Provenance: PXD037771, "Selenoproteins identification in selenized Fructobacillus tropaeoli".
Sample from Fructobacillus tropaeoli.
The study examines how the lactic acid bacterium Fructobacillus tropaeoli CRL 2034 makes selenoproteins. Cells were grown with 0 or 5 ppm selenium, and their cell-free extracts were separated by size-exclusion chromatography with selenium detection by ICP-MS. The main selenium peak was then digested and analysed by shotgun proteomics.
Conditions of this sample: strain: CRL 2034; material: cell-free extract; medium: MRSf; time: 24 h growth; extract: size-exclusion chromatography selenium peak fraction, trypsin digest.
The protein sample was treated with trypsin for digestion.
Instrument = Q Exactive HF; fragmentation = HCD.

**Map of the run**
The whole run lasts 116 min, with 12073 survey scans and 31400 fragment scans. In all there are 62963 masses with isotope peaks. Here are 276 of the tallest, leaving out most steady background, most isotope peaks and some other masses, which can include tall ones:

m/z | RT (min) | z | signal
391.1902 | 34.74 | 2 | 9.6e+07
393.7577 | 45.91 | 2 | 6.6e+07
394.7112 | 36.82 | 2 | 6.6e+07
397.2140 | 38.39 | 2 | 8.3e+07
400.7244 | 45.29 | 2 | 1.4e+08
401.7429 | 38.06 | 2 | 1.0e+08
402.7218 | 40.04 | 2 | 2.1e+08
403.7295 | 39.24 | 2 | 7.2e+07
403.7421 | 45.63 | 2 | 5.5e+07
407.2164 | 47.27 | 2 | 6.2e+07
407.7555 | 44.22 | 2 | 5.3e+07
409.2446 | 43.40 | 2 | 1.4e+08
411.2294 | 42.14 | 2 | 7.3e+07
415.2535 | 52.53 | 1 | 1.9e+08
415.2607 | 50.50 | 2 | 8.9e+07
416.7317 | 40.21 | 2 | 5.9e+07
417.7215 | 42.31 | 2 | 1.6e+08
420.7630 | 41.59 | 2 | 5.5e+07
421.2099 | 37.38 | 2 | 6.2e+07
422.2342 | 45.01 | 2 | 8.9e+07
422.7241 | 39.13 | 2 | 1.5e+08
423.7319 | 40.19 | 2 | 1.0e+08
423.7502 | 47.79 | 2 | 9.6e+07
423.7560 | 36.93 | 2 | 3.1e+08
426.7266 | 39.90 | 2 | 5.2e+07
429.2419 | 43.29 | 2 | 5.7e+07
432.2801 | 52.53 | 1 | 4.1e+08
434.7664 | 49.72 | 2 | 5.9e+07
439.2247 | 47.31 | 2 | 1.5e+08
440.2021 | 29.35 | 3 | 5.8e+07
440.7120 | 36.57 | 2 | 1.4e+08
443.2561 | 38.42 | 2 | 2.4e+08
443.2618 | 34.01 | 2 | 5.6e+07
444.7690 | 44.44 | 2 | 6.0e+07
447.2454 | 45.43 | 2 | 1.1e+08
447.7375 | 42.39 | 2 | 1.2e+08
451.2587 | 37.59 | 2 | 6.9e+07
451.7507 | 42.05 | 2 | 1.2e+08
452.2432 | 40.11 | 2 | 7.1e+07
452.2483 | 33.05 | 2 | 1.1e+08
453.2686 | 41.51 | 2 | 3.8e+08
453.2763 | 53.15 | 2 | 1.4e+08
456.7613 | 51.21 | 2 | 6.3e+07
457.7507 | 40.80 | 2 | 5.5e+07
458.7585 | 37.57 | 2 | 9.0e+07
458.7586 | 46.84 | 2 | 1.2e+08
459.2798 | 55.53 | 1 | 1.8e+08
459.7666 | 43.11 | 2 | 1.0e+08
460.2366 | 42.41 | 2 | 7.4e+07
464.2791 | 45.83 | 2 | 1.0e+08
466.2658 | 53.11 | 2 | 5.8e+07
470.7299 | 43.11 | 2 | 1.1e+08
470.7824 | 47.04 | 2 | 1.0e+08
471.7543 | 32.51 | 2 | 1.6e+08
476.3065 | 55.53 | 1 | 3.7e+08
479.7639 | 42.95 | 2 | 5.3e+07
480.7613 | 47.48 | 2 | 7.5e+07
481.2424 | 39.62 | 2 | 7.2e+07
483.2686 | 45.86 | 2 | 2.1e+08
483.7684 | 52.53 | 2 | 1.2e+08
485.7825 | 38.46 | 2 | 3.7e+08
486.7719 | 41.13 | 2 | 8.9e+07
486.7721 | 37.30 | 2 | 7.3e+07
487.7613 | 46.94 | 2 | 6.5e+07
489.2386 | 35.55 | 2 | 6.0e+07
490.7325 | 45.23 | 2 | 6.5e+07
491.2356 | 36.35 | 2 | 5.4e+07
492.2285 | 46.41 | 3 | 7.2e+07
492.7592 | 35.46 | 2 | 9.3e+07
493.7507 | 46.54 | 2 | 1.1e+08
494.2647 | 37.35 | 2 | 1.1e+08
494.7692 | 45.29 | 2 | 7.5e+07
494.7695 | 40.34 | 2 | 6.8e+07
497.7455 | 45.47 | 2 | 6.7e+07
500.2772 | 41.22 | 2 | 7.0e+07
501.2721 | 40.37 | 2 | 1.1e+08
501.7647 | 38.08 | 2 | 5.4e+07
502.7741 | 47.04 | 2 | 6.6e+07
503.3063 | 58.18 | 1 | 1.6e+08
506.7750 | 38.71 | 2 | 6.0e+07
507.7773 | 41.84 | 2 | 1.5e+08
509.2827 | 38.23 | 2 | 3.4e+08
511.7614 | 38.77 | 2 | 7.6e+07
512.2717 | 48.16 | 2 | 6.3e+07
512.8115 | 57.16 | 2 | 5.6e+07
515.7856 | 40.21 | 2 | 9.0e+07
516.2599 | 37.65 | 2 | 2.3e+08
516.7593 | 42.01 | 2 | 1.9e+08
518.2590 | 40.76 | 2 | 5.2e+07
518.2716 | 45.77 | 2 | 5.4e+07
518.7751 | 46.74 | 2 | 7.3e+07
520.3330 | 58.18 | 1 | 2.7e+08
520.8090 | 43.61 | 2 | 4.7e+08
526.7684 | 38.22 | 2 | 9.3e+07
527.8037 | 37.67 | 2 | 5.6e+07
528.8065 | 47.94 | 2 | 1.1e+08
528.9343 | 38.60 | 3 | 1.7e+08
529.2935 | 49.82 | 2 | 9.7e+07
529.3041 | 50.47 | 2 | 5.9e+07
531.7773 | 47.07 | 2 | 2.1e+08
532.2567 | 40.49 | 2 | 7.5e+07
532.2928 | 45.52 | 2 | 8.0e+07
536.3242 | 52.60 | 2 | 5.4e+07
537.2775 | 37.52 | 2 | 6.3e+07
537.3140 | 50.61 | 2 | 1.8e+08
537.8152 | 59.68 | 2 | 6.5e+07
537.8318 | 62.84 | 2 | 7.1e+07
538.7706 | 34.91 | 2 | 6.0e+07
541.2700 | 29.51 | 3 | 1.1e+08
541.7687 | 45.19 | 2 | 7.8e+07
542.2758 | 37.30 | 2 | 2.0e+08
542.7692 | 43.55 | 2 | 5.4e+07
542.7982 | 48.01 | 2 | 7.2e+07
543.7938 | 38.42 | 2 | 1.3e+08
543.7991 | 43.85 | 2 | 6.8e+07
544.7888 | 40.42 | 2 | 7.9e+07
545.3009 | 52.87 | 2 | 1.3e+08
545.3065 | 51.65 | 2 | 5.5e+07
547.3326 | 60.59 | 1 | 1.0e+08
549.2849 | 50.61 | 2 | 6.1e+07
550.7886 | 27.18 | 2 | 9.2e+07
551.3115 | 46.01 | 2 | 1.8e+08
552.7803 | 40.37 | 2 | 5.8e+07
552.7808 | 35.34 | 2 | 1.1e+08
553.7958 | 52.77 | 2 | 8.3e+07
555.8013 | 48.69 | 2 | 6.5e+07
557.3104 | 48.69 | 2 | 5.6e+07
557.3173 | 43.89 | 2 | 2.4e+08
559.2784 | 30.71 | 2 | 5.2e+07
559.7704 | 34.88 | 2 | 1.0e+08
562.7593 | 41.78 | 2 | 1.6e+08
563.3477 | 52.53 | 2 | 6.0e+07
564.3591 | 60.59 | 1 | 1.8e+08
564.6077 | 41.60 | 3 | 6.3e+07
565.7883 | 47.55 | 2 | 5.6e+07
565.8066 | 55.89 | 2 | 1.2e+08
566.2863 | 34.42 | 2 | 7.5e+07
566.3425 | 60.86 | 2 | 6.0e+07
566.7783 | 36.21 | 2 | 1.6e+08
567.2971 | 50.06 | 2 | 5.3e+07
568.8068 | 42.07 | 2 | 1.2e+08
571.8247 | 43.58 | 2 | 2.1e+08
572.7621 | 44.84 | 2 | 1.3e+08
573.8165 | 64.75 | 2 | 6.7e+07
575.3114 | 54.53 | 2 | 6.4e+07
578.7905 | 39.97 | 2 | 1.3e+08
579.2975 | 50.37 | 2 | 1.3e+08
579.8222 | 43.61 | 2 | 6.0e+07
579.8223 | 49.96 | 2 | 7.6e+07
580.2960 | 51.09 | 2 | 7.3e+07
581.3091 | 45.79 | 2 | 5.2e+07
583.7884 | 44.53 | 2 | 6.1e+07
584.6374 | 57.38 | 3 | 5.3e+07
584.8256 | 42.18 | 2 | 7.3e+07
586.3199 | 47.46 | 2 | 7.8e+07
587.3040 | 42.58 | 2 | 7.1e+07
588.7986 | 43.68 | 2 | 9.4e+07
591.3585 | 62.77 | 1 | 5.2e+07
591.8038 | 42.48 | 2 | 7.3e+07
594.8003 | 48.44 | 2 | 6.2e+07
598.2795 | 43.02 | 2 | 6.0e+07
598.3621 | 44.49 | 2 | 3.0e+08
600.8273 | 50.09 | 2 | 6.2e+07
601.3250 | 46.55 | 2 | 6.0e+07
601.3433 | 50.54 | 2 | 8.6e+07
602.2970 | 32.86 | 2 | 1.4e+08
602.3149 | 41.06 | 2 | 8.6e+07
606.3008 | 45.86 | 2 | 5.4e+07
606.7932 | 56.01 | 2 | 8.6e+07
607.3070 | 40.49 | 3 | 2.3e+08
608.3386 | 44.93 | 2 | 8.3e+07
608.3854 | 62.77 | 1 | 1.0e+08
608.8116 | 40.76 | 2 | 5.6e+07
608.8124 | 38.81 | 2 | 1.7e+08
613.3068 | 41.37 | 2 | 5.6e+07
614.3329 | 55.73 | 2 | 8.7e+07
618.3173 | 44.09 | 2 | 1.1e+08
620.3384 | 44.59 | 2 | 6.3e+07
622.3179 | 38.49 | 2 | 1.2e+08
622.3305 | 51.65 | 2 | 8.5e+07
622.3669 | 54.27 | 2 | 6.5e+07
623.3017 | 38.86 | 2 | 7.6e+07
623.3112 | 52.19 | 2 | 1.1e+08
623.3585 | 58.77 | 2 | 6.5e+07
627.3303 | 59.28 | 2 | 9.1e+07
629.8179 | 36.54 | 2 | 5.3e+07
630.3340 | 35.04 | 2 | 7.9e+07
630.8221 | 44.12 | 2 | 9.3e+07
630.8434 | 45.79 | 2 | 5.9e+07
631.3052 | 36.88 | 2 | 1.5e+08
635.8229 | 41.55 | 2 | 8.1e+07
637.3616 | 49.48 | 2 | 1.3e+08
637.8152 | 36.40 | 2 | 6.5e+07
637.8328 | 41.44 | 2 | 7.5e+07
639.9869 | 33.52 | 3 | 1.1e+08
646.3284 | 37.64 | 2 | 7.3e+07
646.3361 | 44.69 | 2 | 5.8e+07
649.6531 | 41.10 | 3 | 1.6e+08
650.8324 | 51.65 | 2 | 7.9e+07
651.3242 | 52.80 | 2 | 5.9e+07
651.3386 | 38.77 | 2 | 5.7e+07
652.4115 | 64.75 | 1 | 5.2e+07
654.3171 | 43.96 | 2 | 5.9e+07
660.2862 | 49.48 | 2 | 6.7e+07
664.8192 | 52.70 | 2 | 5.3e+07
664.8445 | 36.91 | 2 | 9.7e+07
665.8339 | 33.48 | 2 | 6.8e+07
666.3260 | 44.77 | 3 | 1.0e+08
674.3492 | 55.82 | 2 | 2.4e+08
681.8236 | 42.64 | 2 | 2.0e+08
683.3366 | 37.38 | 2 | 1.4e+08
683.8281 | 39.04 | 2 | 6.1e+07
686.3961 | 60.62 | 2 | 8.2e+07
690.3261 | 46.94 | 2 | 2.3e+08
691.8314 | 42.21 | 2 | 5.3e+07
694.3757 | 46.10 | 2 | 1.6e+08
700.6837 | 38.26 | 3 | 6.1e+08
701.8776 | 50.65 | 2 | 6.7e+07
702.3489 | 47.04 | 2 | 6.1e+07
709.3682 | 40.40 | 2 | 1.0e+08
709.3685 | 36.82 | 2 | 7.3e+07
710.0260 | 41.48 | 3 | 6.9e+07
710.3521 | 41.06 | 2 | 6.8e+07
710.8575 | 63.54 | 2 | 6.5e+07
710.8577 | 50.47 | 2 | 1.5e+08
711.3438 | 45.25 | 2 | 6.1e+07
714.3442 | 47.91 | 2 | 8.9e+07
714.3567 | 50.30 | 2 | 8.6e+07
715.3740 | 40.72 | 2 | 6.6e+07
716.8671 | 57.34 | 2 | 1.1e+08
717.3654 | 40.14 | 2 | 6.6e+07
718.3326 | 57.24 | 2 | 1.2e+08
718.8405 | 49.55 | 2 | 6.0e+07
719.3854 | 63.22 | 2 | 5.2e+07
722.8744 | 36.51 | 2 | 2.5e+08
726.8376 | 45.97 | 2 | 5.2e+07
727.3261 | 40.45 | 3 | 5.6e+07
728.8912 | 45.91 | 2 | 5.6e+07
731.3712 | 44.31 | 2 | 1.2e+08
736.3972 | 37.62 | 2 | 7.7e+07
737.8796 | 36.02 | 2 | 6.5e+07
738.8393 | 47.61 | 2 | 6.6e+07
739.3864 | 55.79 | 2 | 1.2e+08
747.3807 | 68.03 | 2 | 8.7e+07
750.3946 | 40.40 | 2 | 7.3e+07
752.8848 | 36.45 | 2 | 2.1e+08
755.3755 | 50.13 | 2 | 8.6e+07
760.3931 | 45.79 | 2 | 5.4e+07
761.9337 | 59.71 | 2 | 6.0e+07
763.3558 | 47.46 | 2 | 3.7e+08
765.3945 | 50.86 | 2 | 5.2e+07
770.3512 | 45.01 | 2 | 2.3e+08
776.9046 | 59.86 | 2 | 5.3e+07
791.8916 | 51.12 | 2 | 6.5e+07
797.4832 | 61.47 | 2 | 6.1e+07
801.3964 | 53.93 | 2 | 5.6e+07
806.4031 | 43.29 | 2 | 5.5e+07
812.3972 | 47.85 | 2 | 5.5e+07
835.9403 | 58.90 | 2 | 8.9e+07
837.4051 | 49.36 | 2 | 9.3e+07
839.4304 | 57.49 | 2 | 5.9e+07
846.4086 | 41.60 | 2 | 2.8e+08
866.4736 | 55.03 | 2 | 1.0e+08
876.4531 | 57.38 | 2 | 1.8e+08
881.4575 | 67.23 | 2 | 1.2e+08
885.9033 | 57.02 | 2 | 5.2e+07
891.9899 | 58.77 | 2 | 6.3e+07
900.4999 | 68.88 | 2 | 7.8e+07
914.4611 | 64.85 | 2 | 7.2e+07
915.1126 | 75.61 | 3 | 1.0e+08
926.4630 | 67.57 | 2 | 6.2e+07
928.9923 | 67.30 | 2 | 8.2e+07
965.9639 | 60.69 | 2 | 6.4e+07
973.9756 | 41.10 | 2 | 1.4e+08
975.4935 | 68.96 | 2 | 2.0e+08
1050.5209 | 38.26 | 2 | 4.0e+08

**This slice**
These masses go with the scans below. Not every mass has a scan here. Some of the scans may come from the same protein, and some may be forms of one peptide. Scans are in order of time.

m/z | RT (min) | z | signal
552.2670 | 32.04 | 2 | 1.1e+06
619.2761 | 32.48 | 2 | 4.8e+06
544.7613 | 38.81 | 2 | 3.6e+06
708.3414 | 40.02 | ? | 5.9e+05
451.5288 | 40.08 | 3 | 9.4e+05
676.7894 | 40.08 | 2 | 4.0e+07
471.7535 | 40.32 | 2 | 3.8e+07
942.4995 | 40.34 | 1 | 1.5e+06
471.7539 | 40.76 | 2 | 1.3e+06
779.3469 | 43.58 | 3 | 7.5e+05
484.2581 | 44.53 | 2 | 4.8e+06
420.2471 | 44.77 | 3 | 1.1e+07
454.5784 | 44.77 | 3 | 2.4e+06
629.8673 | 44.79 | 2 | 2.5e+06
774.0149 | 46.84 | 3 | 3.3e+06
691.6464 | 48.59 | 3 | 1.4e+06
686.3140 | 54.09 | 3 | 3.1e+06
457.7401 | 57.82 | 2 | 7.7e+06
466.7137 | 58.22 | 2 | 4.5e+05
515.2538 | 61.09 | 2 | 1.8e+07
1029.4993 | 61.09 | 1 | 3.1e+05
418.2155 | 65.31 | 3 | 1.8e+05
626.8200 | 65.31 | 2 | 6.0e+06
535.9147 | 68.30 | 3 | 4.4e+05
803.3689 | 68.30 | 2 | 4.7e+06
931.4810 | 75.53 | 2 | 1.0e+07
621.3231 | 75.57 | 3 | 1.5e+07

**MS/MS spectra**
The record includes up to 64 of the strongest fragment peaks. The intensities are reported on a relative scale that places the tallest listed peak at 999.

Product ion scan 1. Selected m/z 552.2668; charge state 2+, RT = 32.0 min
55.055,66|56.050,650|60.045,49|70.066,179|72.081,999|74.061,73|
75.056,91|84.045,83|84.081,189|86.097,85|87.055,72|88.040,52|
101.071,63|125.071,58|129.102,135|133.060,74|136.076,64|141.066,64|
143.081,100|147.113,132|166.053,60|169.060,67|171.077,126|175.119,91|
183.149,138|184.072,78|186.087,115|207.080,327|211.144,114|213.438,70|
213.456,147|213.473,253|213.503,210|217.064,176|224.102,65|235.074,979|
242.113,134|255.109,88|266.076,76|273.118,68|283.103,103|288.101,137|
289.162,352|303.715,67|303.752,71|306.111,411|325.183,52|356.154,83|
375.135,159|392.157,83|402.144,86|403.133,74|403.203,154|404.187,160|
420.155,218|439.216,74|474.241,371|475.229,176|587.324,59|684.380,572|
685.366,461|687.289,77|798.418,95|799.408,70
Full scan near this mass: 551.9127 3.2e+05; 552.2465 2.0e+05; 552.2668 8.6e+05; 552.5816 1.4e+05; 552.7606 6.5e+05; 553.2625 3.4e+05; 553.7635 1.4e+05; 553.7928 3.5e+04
Peak identities: 60.045 = imm(S); 70.066 = imm(P); 86.097 = imm(L/I); 87.055 = imm(N); 171.077 = b2-CH4SO; 175.119 = y1; 183.149 = int PI-CO; 186.087 = int AN; 207.080 = a2; 211.144 = int PI; 217.064 = b2-H2O; 235.074 = b2; 242.113 = b3-CH4SO; 255.109 = int SAN-H2O; 273.118 = int SAN; 288.101 = b3-H2O; 289.162 = y3; 306.111 = b3; 356.154 = b4-CH4SO; 392.157 = a4; 402.144 = b4-H2O; 403.133 = b4-NH3; 403.203 = y4; 420.155 = b4; 474.241 = y5; 587.324 = y6; 684.380 = y7; 798.418 = y8
Best hit: M[+15.9949]SANPIANGGR 0.99

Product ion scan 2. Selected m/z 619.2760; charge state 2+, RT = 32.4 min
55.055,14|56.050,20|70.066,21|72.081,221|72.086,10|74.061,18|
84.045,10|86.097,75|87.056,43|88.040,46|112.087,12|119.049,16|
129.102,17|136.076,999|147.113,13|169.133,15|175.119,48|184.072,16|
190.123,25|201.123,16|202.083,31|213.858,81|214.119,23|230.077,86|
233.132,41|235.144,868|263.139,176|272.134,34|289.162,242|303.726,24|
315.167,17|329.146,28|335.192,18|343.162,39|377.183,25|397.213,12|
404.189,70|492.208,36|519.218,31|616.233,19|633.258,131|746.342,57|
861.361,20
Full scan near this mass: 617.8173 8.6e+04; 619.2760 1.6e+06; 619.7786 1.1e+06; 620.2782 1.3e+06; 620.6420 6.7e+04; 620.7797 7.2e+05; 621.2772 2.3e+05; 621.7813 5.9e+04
Peak identities: 72.081 = imm(V); 86.097 = imm(L/I); 87.056 = imm(N); 88.040 = imm(D); 112.087 = imm(R-NH3); 136.076 = imm(Y); 175.119 = y1; 202.083 = int ND-CO; 214.119 = int VN; 230.077 = int ND; 235.144 = a2; 263.139 = b2; 272.134 = y2-NH3; 289.162 = y2; 329.146 = int VND; 343.162 = int NDI; 377.183 = b3; 404.189 = y3; 492.208 = b4; 519.218 = y4; 616.233 = y5-NH3; 633.258 = y5; 746.342 = y6
Best hit: YVNDINDDNR 0.99

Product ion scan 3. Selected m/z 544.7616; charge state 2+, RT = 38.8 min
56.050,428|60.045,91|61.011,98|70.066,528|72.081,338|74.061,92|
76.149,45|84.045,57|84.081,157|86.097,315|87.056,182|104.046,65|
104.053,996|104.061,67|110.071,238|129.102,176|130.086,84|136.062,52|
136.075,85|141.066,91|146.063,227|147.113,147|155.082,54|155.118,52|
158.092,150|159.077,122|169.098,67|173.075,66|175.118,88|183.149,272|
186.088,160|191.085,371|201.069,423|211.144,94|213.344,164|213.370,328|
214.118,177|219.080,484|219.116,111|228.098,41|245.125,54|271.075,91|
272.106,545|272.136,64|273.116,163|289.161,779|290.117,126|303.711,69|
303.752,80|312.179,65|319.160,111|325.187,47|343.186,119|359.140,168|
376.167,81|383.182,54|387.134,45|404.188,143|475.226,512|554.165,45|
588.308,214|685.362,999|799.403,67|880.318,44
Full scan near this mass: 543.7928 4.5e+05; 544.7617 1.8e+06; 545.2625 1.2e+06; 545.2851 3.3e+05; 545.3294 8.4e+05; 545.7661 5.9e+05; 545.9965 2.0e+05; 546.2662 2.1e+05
Peak identities: 60.045 = imm(S); 70.066 = imm(P); 86.097 = imm(L/I); 87.056 = imm(N); 104.053 = imm(M); 141.066 = int SA-H2O; 158.092 = y1-NH3; 159.077 = int SA; 175.118 = y1; 183.149 = int PI-CO; 186.088 = int AN; 191.085 = a2; 201.069 = b2-H2O; 211.144 = int PI; 219.080 = b2; 272.106 = b3-H2O; 272.136 = y3-NH3; 289.161 = y3; 290.117 = b3; 325.187 = int NPI; 343.186 = y7(2+); 387.134 = b4-NH3; 404.188 = y4; 475.226 = y5; 588.308 = y6; 685.362 = y7; 799.403 = y8
Best hit: MSANPIAN[+0.9840]GGR 0.99

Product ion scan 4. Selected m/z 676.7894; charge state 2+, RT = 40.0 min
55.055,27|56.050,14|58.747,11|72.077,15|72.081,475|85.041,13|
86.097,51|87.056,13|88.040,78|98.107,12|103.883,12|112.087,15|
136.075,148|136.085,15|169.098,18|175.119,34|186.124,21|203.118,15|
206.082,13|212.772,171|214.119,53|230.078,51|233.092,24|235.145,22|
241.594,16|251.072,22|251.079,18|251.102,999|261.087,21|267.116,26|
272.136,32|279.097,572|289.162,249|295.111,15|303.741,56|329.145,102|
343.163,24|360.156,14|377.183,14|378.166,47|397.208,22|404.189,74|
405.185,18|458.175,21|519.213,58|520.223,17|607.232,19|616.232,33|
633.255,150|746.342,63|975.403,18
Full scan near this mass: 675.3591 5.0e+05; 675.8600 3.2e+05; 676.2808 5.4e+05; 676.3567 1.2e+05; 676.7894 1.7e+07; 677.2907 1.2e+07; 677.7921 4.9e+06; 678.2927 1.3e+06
Relative to scan 2, this peptide measures about 115.03 Da heavier. Recurring here: scan 2's y1, y2, y3, y4, y5 and y6. Shifted by that mass: scan 2's b2 to 378.166 (b3 here), b4 to 607.232 (b5 here).
Peak identities: 72.081 = imm(V); 86.097 = imm(L/I); 87.056 = imm(N); 88.040 = a1; 112.087 = imm(R-NH3); 136.075 = imm(Y); 175.119 = y1; 186.124 = int VN-CO; 214.119 = int VN; 230.078 = int ND; 251.102 = a2; 261.087 = b2-H2O; 272.136 = y2-NH3; 279.097 = b2; 289.162 = y2; 329.145 = int VND; 343.163 = int NDI; 360.156 = b3-H2O; 377.183 = int YVN; 378.166 = b3; 404.189 = y3; 519.213 = y4; 607.232 = b5; 616.232 = y5-NH3; 633.255 = y5; 746.342 = y6; 975.403 = y8
Best hit: DYVNDINDDNR 0.99

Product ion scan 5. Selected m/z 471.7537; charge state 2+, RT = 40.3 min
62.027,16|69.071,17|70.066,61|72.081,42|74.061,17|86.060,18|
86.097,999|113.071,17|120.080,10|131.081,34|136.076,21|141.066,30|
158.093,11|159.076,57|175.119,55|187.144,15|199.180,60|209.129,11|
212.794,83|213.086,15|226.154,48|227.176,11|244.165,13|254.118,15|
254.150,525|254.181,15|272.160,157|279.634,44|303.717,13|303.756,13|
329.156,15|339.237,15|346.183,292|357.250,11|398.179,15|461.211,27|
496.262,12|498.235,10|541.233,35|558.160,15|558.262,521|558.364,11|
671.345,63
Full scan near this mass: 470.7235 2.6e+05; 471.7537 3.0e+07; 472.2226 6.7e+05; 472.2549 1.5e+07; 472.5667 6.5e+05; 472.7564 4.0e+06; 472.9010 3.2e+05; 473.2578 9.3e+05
Peak identities: 70.066 = imm(P); 74.061 = imm(T); 86.097 = imm(L/I); 131.081 = a2; 141.066 = b2-H2O; 158.093 = y1-NH3; 159.076 = b2; 175.119 = y1; 199.180 = int IL-CO; 213.086 = int PD; 227.176 = int IL; 244.165 = a3; 254.150 = b3-H2O; 272.160 = b3; 279.634 = y5(2+); 329.156 = y3-NH3; 346.183 = y3; 461.211 = y4; 541.233 = y5-NH3; 558.262 = y5; 671.345 = y6
Best hit: GTILPDGNR 0.99

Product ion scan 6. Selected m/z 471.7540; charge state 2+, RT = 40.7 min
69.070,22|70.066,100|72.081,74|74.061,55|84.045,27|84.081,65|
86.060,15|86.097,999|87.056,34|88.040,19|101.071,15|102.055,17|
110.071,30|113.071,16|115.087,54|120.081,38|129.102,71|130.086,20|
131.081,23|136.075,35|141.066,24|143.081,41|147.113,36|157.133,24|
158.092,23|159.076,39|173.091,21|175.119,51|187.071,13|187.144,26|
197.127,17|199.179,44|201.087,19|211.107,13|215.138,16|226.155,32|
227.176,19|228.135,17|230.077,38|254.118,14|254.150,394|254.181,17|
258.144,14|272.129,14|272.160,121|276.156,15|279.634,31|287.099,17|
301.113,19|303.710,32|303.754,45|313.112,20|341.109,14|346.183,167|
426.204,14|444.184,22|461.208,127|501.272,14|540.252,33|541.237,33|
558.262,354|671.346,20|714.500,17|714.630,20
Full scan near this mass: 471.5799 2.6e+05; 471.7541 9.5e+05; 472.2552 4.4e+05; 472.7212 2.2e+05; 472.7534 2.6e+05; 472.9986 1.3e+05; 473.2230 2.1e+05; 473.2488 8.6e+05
Same precursor as scan 5 and at about the same time. The peaks in common include scan 5's b2, b3, y1, y3, y4, y5, y5(2+) and y6.
Peak identities: 70.066 = imm(P); 74.061 = imm(T); 86.097 = imm(L/I); 87.056 = imm(N); 88.040 = imm(D); 131.081 = a2; 141.066 = b2-H2O; 158.092 = y1-NH3; 159.076 = b2; 175.119 = y1; 187.144 = int TI-CO; 197.127 = int TI-H2O; 199.179 = int IL-CO; 215.138 = int TI; 227.176 = int IL; 254.150 = b3-H2O; 272.160 = b3; 279.634 = y5(2+); 287.099 = int DGN; 346.183 = y3; 444.184 = y4-NH3; 461.208 = y4; 540.252 = y5-H2O; 541.237 = y5-NH3; 558.262 = y5; 671.346 = y6
Best hit: GTILPDGNR 0.99

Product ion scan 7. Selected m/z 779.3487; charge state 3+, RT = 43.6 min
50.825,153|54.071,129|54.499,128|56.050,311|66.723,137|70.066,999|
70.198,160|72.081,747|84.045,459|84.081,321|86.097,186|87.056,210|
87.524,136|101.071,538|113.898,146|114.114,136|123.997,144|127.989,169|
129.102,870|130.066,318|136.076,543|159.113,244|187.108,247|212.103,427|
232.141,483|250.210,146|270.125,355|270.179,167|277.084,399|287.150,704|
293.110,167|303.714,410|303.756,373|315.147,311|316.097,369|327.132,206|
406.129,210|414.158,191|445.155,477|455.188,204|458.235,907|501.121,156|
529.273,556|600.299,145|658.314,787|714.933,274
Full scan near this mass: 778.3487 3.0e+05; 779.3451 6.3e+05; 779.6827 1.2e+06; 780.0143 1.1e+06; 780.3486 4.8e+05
Peak identities: 70.066 = imm(P); 72.081 = imm(V); 84.045 = imm(E-H2O); 84.081 = imm(K-NH3); 87.056 = imm(N); 101.071 = a1; 136.076 = imm(Y); 212.103 = int NP; 232.141 = y2; 277.084 = int M[+15.9949]E; 287.150 = a2; 315.147 = b2; 327.132 = int PND; 406.129 = int M[+15.9949]EE; 445.155 = b3-NH3; 455.188 = int PNDQ; 458.235 = y4; 529.273 = y5; 658.314 = y6
Best hit: QWM[+15.9949]EEVKNPNDQYEAPEGR 0.90

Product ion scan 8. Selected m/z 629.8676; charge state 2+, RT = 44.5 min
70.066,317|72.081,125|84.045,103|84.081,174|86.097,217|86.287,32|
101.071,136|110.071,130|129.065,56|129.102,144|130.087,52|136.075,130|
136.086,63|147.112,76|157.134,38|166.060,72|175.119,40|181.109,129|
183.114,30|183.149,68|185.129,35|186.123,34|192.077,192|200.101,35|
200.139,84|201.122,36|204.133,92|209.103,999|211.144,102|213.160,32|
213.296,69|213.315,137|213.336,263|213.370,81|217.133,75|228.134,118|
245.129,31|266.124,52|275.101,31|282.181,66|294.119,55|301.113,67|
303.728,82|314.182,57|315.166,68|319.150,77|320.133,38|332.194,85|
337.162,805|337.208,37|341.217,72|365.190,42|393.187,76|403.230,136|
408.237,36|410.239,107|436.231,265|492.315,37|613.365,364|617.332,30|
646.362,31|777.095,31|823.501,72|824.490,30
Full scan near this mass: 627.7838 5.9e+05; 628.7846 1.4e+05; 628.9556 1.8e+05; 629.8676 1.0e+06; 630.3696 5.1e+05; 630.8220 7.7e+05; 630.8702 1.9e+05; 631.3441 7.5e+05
Peak identities: 70.066 = imm(P); 72.081 = imm(V); 84.045 = imm(Q-NH3); 84.081 = imm(K-NH3); 86.097 = imm(L/I); 101.071 = imm(Q); 110.071 = imm(H); 129.102 = y1-H2O; 130.087 = y1-NH3; 147.112 = y1; 157.134 = int LA-CO; 181.109 = a2; 183.149 = int PL-CO; 185.129 = int LA; 186.123 = y2-H2O; 200.101 = int AQ; 200.139 = int QV-CO; 204.133 = y2; 209.103 = b2; 211.144 = int PL; 228.134 = int QV; 266.124 = int HQ; 282.181 = int PLA; 314.182 = y3-H2O; 315.166 = y3-NH3; 319.150 = b3-H2O; 320.133 = b3-NH3; 332.194 = y3; 337.162 = b3; 365.190 = int HQV; 403.230 = y4; 408.237 = a4; 410.239 = int PLAQ; 436.231 = b4; 492.315 = int PLPLA; 613.365 = y6; 646.362 = b6; 823.501 = y8
Best hit: AHQVPLPLAQGK 0.99

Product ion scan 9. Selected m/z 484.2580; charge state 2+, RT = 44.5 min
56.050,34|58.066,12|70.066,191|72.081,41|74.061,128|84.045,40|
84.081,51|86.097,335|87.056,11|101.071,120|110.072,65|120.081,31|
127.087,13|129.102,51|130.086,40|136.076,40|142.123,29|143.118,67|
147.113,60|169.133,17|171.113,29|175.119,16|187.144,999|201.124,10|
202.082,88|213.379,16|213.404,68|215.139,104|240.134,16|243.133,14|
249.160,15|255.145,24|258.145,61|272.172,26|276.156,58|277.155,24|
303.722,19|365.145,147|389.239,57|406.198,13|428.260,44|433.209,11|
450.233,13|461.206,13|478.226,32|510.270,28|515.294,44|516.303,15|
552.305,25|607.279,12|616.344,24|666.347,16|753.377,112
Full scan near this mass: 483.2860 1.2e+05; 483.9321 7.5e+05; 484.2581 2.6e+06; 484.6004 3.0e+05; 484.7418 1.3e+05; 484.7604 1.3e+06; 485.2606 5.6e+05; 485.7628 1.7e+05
Peak identities: 74.061 = a1; 84.045 = imm(E-H2O); 84.081 = imm(K-NH3); 86.097 = imm(L/I); 87.056 = imm(N); 129.102 = y1-H2O; 130.086 = y1-NH3; 136.076 = imm(Y); 147.113 = y1; 187.144 = a2; 201.124 = int LS; 202.082 = int SN; 215.139 = b2; 243.133 = int LE; 249.160 = int YL-CO; 258.145 = y2-H2O; 276.156 = y2; 277.155 = int YL; 365.145 = int SNY; 389.239 = y3; 406.198 = int YLE; 552.305 = y4; 666.347 = y5; 753.377 = y6
Best hit: TLSNYLEK 0.99

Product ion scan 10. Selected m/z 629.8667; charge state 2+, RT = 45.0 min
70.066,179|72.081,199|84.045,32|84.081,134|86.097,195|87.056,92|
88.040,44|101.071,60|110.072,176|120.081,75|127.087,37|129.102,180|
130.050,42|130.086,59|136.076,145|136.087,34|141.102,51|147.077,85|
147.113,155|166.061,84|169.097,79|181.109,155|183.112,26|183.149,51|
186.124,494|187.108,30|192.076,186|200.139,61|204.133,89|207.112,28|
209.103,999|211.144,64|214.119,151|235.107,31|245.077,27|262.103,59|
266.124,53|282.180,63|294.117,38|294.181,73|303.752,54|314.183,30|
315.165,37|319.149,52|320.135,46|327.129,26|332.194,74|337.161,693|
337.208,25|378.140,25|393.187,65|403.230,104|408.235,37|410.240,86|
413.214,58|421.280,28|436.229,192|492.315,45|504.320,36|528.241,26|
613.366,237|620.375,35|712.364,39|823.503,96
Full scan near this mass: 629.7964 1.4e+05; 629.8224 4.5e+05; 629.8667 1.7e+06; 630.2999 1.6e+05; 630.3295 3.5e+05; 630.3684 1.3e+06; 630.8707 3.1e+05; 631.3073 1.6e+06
The same precursor as scan 8. Recurring here: that scan's b3, b4, y1, y2, y3, y4, y6 and y8.
Peak identities: 70.066 = imm(P); 72.081 = imm(V); 84.045 = imm(Q-NH3); 84.081 = imm(K-NH3); 86.097 = imm(L/I); 101.071 = imm(Q); 110.072 = imm(H); 129.102 = y1-H2O; 130.086 = y1-NH3; 147.113 = y1; 181.109 = a2; 183.149 = int PL-CO; 186.124 = y2-H2O; 187.108 = y2-NH3; 204.133 = y2; 209.103 = b2; 211.144 = int PL; 266.124 = int HQ; 282.180 = int PLA; 314.183 = y3-H2O; 315.165 = y3-NH3; 319.149 = b3-H2O; 320.135 = b3-NH3; 332.194 = y3; 337.161 = b3; 403.230 = y4; 408.235 = a4; 410.240 = int PLAQ; 421.280 = int PLPL; 436.229 = b4; 492.315 = int PLPLA; 613.366 = y6; 620.375 = int PLPLAQ; 823.503 = y8
Best hit: AHQVPLPLAQGK 0.99

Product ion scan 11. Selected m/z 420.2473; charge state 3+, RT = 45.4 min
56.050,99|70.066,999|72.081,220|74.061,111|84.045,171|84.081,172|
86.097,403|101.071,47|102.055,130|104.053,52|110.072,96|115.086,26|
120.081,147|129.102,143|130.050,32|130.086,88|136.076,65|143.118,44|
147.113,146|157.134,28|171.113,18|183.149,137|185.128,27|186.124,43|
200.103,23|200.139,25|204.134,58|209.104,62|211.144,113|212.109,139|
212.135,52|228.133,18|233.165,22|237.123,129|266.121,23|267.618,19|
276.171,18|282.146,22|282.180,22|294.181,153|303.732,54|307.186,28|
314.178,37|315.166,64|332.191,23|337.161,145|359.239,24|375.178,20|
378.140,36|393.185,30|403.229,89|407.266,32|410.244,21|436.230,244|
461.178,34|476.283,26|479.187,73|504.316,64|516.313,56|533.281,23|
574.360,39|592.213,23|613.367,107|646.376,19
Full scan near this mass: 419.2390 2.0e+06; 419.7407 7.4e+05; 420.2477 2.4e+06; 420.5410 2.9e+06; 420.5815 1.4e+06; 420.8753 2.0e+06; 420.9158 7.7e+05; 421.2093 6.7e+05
The same neutral mass as scan 8, in a different charge state. Recurring here: that scan's b2, b3, b4, y1, y2, y3, y4 and y6.
Peak identities: 70.066 = imm(P); 72.081 = imm(V); 74.061 = y1(2+); 84.045 = imm(Q-NH3); 84.081 = imm(K-NH3); 86.097 = imm(L/I); 101.071 = imm(Q); 110.072 = imm(H); 129.102 = y1-H2O; 130.086 = y1-NH3; 147.113 = y1; 157.134 = int LA-CO; 183.149 = int PL-CO; 185.128 = int LA; 186.124 = y2-H2O; 200.103 = int AQ; 200.139 = int QV-CO; 204.134 = y2; 209.104 = b2; 211.144 = int PL; 228.133 = int QV; 282.180 = int PLA; 307.186 = y6(2+); 315.166 = y3-NH3; 332.191 = y3; 337.161 = b3; 403.229 = y4; 407.266 = int VPLP; 436.230 = b4; 516.313 = y5; 533.281 = b5; 613.367 = y6
Best hit: AHQVPLPLAQGK 0.99

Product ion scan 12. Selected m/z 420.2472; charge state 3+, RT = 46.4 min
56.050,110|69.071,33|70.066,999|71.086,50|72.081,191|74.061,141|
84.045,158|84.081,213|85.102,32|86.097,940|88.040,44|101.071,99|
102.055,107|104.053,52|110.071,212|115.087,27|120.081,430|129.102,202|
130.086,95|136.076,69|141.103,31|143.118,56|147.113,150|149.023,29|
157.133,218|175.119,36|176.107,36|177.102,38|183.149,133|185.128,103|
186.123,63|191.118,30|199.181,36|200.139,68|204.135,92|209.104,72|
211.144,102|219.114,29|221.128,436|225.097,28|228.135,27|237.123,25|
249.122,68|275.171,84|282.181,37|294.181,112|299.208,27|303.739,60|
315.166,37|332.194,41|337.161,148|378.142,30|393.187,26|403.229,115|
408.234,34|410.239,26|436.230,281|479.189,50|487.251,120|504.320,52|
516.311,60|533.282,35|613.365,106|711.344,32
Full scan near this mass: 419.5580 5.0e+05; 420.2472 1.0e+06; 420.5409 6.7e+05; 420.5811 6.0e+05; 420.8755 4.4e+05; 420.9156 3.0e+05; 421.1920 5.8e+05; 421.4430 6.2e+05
Same precursor as scan 11. Recurring here: that scan's b5, y1, y1(2+), y2, y3, y4, y5 and y6.
Peak identities: 70.066 = imm(P); 72.081 = imm(V); 74.061 = y1(2+); 84.045 = imm(Q-NH3); 84.081 = imm(K-NH3); 86.097 = imm(L/I); 101.071 = imm(Q); 110.071 = imm(H); 129.102 = y1-H2O; 130.086 = y1-NH3; 147.113 = y1; 157.133 = int LA-CO; 183.149 = int PL-CO; 185.128 = int LA; 186.123 = y2-H2O; 200.139 = int QV-CO; 204.135 = y2; 209.104 = b2; 211.144 = int PL; 228.135 = int QV; 282.181 = int PLA; 315.166 = y3-NH3; 332.194 = y3; 337.161 = b3; 403.229 = y4; 408.234 = a4; 410.239 = int PLAQ; 436.230 = b4; 516.311 = y5; 533.282 = b5; 613.365 = y6
Best hit: AHQVPLPLAQGK 0.99

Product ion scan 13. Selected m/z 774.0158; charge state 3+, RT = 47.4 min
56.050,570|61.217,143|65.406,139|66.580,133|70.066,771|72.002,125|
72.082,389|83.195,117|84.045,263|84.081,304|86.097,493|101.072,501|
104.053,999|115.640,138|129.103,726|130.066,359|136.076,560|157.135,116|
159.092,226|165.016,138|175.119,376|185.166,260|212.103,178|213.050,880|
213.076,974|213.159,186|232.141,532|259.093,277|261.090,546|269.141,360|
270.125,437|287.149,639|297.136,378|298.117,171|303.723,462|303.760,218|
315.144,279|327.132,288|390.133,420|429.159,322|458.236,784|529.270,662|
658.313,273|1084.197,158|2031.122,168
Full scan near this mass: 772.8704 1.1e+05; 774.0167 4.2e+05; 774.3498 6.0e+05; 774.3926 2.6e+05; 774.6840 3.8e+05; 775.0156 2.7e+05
Compared with scan 7, the neutral mass is about 16.00 Da lighter. Recurring here: that scan's b2, y2, y4, y5 and y6.
Peak identities: 70.066 = imm(P); 72.082 = imm(V); 84.045 = imm(E-H2O); 84.081 = imm(K-NH3); 101.072 = a1; 104.053 = imm(M); 136.076 = imm(Y); 159.092 = imm(W); 175.119 = y1; 212.103 = int NP; 232.141 = y2; 259.093 = int EE; 261.090 = int ME; 287.149 = a2; 297.136 = b2-H2O; 298.117 = b2-NH3; 315.144 = b2; 327.132 = int PND; 390.133 = int MEE; 429.159 = b3-NH3; 458.236 = y4; 529.270 = y5; 658.313 = y6
Best hit: QWMEEVKNPNDQYEAPEGR 0.90

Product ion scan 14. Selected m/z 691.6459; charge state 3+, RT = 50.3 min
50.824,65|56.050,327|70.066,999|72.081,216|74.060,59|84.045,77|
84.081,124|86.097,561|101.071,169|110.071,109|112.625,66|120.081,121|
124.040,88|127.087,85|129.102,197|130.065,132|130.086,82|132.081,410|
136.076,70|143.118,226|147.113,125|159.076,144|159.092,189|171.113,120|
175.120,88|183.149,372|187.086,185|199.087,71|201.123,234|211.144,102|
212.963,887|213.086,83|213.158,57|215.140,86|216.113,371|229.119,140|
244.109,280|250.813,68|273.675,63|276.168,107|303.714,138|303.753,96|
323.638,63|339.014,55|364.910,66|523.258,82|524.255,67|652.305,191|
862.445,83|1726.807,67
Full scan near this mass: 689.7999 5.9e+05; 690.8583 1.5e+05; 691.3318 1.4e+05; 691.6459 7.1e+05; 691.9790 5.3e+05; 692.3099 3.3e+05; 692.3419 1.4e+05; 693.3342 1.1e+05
Peak identities: 70.066 = imm(P); 74.060 = imm(T); 84.045 = imm(E-H2O); 86.097 = imm(L/I); 101.071 = imm(Q); 110.071 = imm(H); 120.081 = imm(F); 159.092 = imm(W); 175.120 = y1; 216.113 = a2; 244.109 = b2; 652.305 = y5; 862.445 = y7
Best hit: GWGGPTHDQAGM[+15.9949]PIENSFR 0.90

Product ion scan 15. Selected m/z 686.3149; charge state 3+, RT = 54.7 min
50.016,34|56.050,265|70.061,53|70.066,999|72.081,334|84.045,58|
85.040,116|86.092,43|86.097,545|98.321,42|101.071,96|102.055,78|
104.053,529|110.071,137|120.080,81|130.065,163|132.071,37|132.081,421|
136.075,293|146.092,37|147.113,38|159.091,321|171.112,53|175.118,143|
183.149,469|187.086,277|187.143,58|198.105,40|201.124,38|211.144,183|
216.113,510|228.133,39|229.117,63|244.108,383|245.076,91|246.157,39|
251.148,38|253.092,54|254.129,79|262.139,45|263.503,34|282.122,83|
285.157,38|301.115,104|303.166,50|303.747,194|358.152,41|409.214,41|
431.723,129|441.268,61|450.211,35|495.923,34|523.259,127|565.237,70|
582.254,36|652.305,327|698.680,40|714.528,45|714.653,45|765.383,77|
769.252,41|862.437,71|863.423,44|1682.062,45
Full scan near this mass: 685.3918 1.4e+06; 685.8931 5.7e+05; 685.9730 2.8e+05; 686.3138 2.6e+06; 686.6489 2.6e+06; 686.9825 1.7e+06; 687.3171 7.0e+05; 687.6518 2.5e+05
Compared with scan 14, this peptide measures about 15.99 Da lighter. Recurring here: scan 14's b2, y1, y5 and y7.
Peak identities: 70.066 = imm(P); 84.045 = imm(E-H2O); 86.097 = imm(L/I); 101.071 = imm(Q); 102.055 = imm(E); 104.053 = imm(M); 110.071 = imm(H); 120.080 = imm(F); 159.091 = imm(W); 175.118 = y1; 183.149 = int PI-CO; 211.144 = int PI; 216.113 = a2; 244.108 = b2; 253.092 = int HD; 262.139 = y4(2+); 358.152 = b4; 409.214 = y3; 431.723 = y7(2+); 523.259 = y4; 652.305 = y5; 765.383 = y6; 862.437 = y7
Best hit: GWGGPTHDQAGMPIENSFR 0.90

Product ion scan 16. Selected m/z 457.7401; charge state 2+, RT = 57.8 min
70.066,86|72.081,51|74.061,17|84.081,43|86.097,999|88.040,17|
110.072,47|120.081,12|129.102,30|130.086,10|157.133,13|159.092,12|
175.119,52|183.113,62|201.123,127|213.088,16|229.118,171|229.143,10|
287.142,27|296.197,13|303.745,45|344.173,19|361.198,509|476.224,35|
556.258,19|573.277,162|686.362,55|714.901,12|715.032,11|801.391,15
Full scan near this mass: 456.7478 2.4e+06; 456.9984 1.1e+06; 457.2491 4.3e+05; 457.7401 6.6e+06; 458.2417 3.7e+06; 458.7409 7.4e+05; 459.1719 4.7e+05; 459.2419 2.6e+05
Peak identities: 70.066 = imm(P); 86.097 = imm(L/I); 88.040 = imm(D); 159.092 = imm(W); 175.119 = y1; 201.123 = a2; 213.088 = int PD; 229.118 = b2; 287.142 = y4(2+); 344.173 = y2-NH3; 361.198 = y2; 476.224 = y3; 573.277 = y4; 686.362 = y5; 801.391 = y6
Best hit: LDLPDWR 0.99

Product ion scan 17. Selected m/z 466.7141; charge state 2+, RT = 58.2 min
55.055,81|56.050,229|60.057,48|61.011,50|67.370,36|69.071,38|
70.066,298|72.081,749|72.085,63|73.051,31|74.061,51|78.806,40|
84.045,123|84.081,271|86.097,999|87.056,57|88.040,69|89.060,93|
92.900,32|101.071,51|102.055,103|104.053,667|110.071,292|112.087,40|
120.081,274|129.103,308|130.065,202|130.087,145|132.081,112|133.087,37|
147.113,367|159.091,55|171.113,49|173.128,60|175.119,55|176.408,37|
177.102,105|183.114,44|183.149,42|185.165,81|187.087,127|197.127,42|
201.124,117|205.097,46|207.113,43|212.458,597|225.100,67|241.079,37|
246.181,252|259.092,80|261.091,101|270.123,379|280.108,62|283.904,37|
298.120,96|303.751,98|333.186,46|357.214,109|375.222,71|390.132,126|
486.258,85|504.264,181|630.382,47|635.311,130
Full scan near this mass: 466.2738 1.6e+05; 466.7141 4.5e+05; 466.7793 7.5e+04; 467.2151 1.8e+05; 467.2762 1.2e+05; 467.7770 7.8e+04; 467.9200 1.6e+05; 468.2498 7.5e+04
Peak identities: 72.081 = imm(V); 84.045 = a1; 84.081 = imm(K-NH3); 101.071 = imm(Q); 102.055 = imm(E); 104.053 = imm(M); 129.103 = y1-H2O; 130.087 = y1-NH3; 147.113 = y1; 159.091 = imm(W); 246.181 = y2; 270.123 = a2; 280.108 = b2-H2O; 298.120 = b2; 357.214 = y3-H2O; 375.222 = y3; 390.132 = int MEE; 486.258 = y4-H2O; 504.264 = y4; 635.311 = y5
Best hit: [-17.0265]-QWMEEVK 0.99

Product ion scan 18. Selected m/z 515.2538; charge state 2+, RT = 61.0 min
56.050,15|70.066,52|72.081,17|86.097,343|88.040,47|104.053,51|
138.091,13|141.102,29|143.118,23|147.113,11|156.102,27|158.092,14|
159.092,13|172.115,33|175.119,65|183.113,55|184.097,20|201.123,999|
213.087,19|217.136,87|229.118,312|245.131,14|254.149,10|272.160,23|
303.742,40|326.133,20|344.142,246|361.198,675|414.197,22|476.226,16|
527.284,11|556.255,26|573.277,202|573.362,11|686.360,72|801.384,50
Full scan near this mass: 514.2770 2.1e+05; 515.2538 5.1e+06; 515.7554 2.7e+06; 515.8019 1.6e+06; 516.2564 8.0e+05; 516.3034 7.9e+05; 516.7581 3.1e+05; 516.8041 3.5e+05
Compared with scan 16, this peptide measures about 115.03 Da heavier. The peaks in common include that scan's y1, y2, y3, y4, y5 and y6. Shifted by that mass: that scan's b2 to 344.142 (b3 here).
Peak identities: 70.066 = imm(P); 86.097 = imm(L/I); 88.040 = a1; 158.092 = y1-NH3; 159.092 = imm(W); 175.119 = y1; 201.123 = a2; 213.087 = int PD; 229.118 = b2; 326.133 = b3-H2O; 344.142 = b3; 361.198 = y2; 476.226 = y3; 556.255 = y4-NH3; 573.277 = y4; 686.360 = y5; 801.384 = y6
Best hit: DLDLPDWR 0.99

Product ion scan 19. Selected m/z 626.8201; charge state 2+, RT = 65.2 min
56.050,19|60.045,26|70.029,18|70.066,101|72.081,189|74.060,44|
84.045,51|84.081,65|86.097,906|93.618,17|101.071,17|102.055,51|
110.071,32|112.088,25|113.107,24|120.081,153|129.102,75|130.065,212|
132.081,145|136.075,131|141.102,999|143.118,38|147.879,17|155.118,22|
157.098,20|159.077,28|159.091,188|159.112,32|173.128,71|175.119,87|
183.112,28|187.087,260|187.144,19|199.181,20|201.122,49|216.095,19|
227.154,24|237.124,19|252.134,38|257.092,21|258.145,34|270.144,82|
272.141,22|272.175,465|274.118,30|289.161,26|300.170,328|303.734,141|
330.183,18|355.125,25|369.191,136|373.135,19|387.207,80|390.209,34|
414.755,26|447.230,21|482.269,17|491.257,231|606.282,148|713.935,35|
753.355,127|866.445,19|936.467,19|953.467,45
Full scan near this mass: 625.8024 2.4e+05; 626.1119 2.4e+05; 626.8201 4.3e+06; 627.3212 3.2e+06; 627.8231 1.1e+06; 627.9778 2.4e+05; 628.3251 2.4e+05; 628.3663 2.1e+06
Peak identities: 60.045 = imm(S); 74.060 = imm(T); 86.097 = imm(L/I); 112.088 = imm(R-NH3); 120.081 = imm(F); 159.091 = imm(W); 173.128 = int SL-CO; 175.119 = y1; 183.112 = int SL-H2O; 201.122 = int SL; 272.175 = a2; 274.118 = int WS; 289.161 = y2; 300.170 = b2; 369.191 = b3-H2O; 387.207 = b3; 390.209 = y3; 482.269 = b4-H2O; 491.257 = y4; 606.282 = y5; 753.355 = y6; 866.445 = y7; 953.467 = y8
Best hit: LWSLFDTTNR 0.99

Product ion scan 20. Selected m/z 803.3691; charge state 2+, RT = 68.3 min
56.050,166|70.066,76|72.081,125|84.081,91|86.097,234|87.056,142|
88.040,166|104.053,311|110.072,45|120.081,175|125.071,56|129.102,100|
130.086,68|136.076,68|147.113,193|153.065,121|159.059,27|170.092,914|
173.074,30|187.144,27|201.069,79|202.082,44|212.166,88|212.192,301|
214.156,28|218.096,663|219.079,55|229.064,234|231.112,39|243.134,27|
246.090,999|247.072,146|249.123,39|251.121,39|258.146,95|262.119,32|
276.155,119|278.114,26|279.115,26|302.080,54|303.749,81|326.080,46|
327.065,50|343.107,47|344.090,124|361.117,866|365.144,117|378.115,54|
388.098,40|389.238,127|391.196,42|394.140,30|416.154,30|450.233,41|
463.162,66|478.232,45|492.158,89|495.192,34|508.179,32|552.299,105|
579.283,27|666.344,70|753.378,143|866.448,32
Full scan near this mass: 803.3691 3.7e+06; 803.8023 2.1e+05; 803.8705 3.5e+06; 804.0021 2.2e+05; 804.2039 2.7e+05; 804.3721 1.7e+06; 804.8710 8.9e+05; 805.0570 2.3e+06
Relative to scan 9, the neutral mass is about 638.22 Da heavier. The peaks in common include that scan's y1, y2, y3, y4, y5 and y6.
Peak identities: 84.081 = imm(K-NH3); 86.097 = imm(L/I); 87.056 = a1; 88.040 = imm(D); 104.053 = imm(M); 120.081 = imm(F); 129.102 = y1-H2O; 130.086 = y1-NH3; 136.076 = imm(Y); 147.113 = y1; 202.082 = int SN; 218.096 = a2; 229.064 = b2-NH3; 231.112 = int FT-H2O; 243.134 = int LE; 246.090 = b2; 249.123 = int FT; 251.121 = int MF-CO; 258.146 = y2-H2O; 276.155 = y2; 278.114 = int NY; 279.115 = int MF; 343.107 = b3-H2O; 344.090 = b3-NH3; 361.117 = b3; 365.144 = int SNY; 378.115 = int MDM; 389.238 = y3; 391.196 = int NYL; 394.140 = int DMF; 478.232 = int LSNY; 492.158 = b4; 495.192 = int DMFT; 552.299 = y4; 666.344 = y5; 753.378 = y6
Best hit: NMDMFTLSNYLEK 0.99

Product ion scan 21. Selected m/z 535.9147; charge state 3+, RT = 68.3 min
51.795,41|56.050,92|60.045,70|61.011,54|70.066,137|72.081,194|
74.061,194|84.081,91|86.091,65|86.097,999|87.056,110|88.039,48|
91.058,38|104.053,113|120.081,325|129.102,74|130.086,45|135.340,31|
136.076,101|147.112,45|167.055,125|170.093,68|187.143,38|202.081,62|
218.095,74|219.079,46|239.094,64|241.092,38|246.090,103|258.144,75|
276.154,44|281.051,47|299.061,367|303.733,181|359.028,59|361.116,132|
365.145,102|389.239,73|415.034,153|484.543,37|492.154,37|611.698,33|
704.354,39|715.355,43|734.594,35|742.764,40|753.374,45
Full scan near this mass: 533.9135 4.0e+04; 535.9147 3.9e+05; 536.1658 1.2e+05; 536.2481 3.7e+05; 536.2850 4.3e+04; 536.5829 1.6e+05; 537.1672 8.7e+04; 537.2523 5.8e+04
Same neutral mass as scan 20, in a different charge state and at about the same time. Shared peaks include that scan's b2, b3, b4, y1, y2, y3 and y6.
Peak identities: 60.045 = imm(S); 74.061 = y1(2+); 84.081 = imm(K-NH3); 86.097 = imm(L/I); 87.056 = a1; 88.039 = imm(D); 104.053 = imm(M); 120.081 = imm(F); 129.102 = y1-H2O; 130.086 = y1-NH3; 136.076 = imm(Y); 147.112 = y1; 202.081 = int SN; 218.095 = a2; 246.090 = b2; 258.144 = y2-H2O; 276.154 = y2; 361.116 = b3; 365.145 = int SNY; 389.239 = y3; 492.154 = b4; 753.374 = y6
Best hit: NMDMFTLSNYLEK 0.99

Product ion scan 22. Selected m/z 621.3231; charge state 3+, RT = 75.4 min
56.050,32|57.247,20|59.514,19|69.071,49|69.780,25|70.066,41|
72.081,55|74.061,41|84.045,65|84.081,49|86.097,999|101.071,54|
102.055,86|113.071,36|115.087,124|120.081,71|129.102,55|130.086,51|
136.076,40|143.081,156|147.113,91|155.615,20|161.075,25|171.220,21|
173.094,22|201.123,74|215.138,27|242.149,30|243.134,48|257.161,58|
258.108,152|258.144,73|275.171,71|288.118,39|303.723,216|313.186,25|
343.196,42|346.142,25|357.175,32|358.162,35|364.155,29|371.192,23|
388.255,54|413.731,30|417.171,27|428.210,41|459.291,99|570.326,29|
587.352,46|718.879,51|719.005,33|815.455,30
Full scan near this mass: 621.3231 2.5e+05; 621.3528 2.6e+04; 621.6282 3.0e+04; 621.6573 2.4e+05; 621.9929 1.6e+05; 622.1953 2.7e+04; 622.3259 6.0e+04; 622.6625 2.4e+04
Peak identities: 74.061 = y1(2+); 84.045 = imm(E-H2O); 84.081 = imm(K-NH3); 86.097 = imm(L/I); 101.071 = imm(Q); 102.055 = imm(E); 115.087 = a2; 120.081 = imm(F); 129.102 = y1-H2O; 130.086 = y1-NH3; 143.081 = b2; 147.113 = y1; 173.094 = int TA; 215.138 = int IE-CO; 242.149 = int IQ; 243.134 = int IE; 257.161 = y2-H2O; 258.108 = b3; 258.144 = y2-NH3; 275.171 = y2; 288.118 = int DTA; 313.186 = int IQA; 343.196 = a4; 357.175 = int DIQ; 358.162 = int IED; 371.192 = b4; 388.255 = y3; 428.210 = int DIQA; 459.291 = y4; 570.326 = y5-NH3; 587.352 = y5; 815.455 = y7
Best hit: AADIFDTAIEDIQAIQK 0.99

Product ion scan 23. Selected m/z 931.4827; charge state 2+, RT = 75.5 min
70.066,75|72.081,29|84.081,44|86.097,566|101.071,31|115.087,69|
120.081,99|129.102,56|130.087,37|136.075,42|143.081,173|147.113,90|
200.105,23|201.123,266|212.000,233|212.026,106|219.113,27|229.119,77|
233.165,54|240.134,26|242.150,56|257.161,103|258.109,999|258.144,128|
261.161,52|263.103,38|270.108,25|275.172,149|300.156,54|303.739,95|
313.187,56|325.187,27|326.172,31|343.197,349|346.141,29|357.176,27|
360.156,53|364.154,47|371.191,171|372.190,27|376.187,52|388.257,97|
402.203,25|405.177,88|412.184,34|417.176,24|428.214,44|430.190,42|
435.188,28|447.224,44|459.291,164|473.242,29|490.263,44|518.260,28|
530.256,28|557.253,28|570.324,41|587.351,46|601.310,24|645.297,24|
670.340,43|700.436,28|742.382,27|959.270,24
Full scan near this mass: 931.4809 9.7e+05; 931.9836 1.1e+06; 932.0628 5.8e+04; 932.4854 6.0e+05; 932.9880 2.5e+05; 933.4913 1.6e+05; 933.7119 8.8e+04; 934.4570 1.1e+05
Same neutral mass as scan 22, in a different charge state and at about the same time. Shared peaks include scan 22's b2, b3, b4, y1, y2, y3, y4 and y5.
Peak identities: 84.081 = imm(K-NH3); 86.097 = imm(L/I); 101.071 = imm(Q); 115.087 = a2; 120.081 = imm(F); 129.102 = y1-H2O; 130.087 = y1-NH3; 143.081 = b2; 147.113 = y1; 201.123 = int DI-CO; 229.119 = int DI; 233.165 = int IF-CO; 242.150 = int IQ; 257.161 = y2-H2O; 258.109 = b3; 258.144 = y2-NH3; 261.161 = int IF; 263.103 = int FD; 275.172 = y2; 300.156 = int ADI; 313.187 = int IQA; 343.197 = a4; 357.176 = int DIQ; 371.191 = b4; 376.187 = int DIF; 388.257 = y3; 428.214 = int DIQA; 435.188 = int FDTA; 447.224 = int ADIF; 459.291 = y4; 490.263 = a5; 518.260 = b5; 570.324 = y5-NH3; 587.351 = y5; 700.436 = y6
Best hit: AADIFDTAIEDIQAIQK 0.99

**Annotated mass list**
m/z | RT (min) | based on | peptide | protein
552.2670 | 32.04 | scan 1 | M[+15.9949]SANPIANGGR | Phosphoketolase (A0A3F3H105)
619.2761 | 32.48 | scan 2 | YVNDINDDNR | Phosphoketolase (A0A3F3H105)
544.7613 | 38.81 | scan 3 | MSANPIAN[+0.9840]GGR | Phosphoketolase (A0A3F3H105)
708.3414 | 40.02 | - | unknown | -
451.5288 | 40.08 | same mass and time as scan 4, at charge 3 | DYVNDINDDNR | Phosphoketolase (A0A3F3H105)
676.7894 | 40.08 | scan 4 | DYVNDINDDNR | Phosphoketolase (A0A3F3H105)
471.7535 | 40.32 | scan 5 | GTILPDGNR | Phosphoketolase (A0A3F3H105)
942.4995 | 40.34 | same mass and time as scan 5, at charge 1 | GTILPDGNR | Phosphoketolase (A0A3F3H105)
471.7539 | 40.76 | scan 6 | GTILPDGNR | Phosphoketolase (A0A3F3H105)
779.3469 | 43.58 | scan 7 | QWM[+15.9949]EEVKNPNDQYEAPEGR | Phosphoketolase (A0A3F3H105)
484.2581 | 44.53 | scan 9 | TLSNYLEK | Phosphoketolase (A0A3F3H105)
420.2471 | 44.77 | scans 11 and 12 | AHQVPLPLAQGK | Phosphoketolase (A0A3F3H105)
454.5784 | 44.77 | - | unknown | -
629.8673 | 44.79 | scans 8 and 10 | AHQVPLPLAQGK | Phosphoketolase (A0A3F3H105)
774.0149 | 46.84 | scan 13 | QWMEEVKNPNDQYEAPEGR | Phosphoketolase (A0A3F3H105)
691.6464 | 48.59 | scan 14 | GWGGPTHDQAGM[+15.9949]PIENSFR | Phosphoketolase (A0A3F3H105)
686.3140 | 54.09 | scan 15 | GWGGPTHDQAGMPIENSFR | Phosphoketolase (A0A3F3H105)
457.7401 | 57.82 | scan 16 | LDLPDWR | Phosphoketolase (A0A3F3H105)
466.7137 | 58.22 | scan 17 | [-17.0265]-QWMEEVK | Phosphoketolase (A0A3F3H105)
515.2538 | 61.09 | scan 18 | DLDLPDWR | Phosphoketolase (A0A3F3H105)
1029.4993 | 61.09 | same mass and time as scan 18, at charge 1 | DLDLPDWR | Phosphoketolase (A0A3F3H105)
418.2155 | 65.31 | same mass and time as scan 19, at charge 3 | LWSLFDTTNR | Phosphoketolase (A0A3F3H105)
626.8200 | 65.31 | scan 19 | LWSLFDTTNR | Phosphoketolase (A0A3F3H105)
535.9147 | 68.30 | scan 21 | NMDMFTLSNYLEK | Phosphoketolase (A0A3F3H105)
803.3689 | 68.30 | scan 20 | NMDMFTLSNYLEK | Phosphoketolase (A0A3F3H105)
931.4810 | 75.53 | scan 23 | AADIFDTAIEDIQAIQK | Phosphoketolase (A0A3F3H105)
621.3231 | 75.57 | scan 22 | AADIFDTAIEDIQAIQK | Phosphoketolase (A0A3F3H105)

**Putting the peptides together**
- Scans 1, 2, 3, 4, 5, 6, 7, 8, 9, 10, 11, 12, 13, 14, 15, 16, 17, 18, 19, 20, 21, 22 and 23: 14 peptides of Phosphoketolase (FTRO_0080320, A0A3F3H105). These scans cover residues 253-269, 295-325, 366-376, 384-424 and 446-474 of its 817 residues.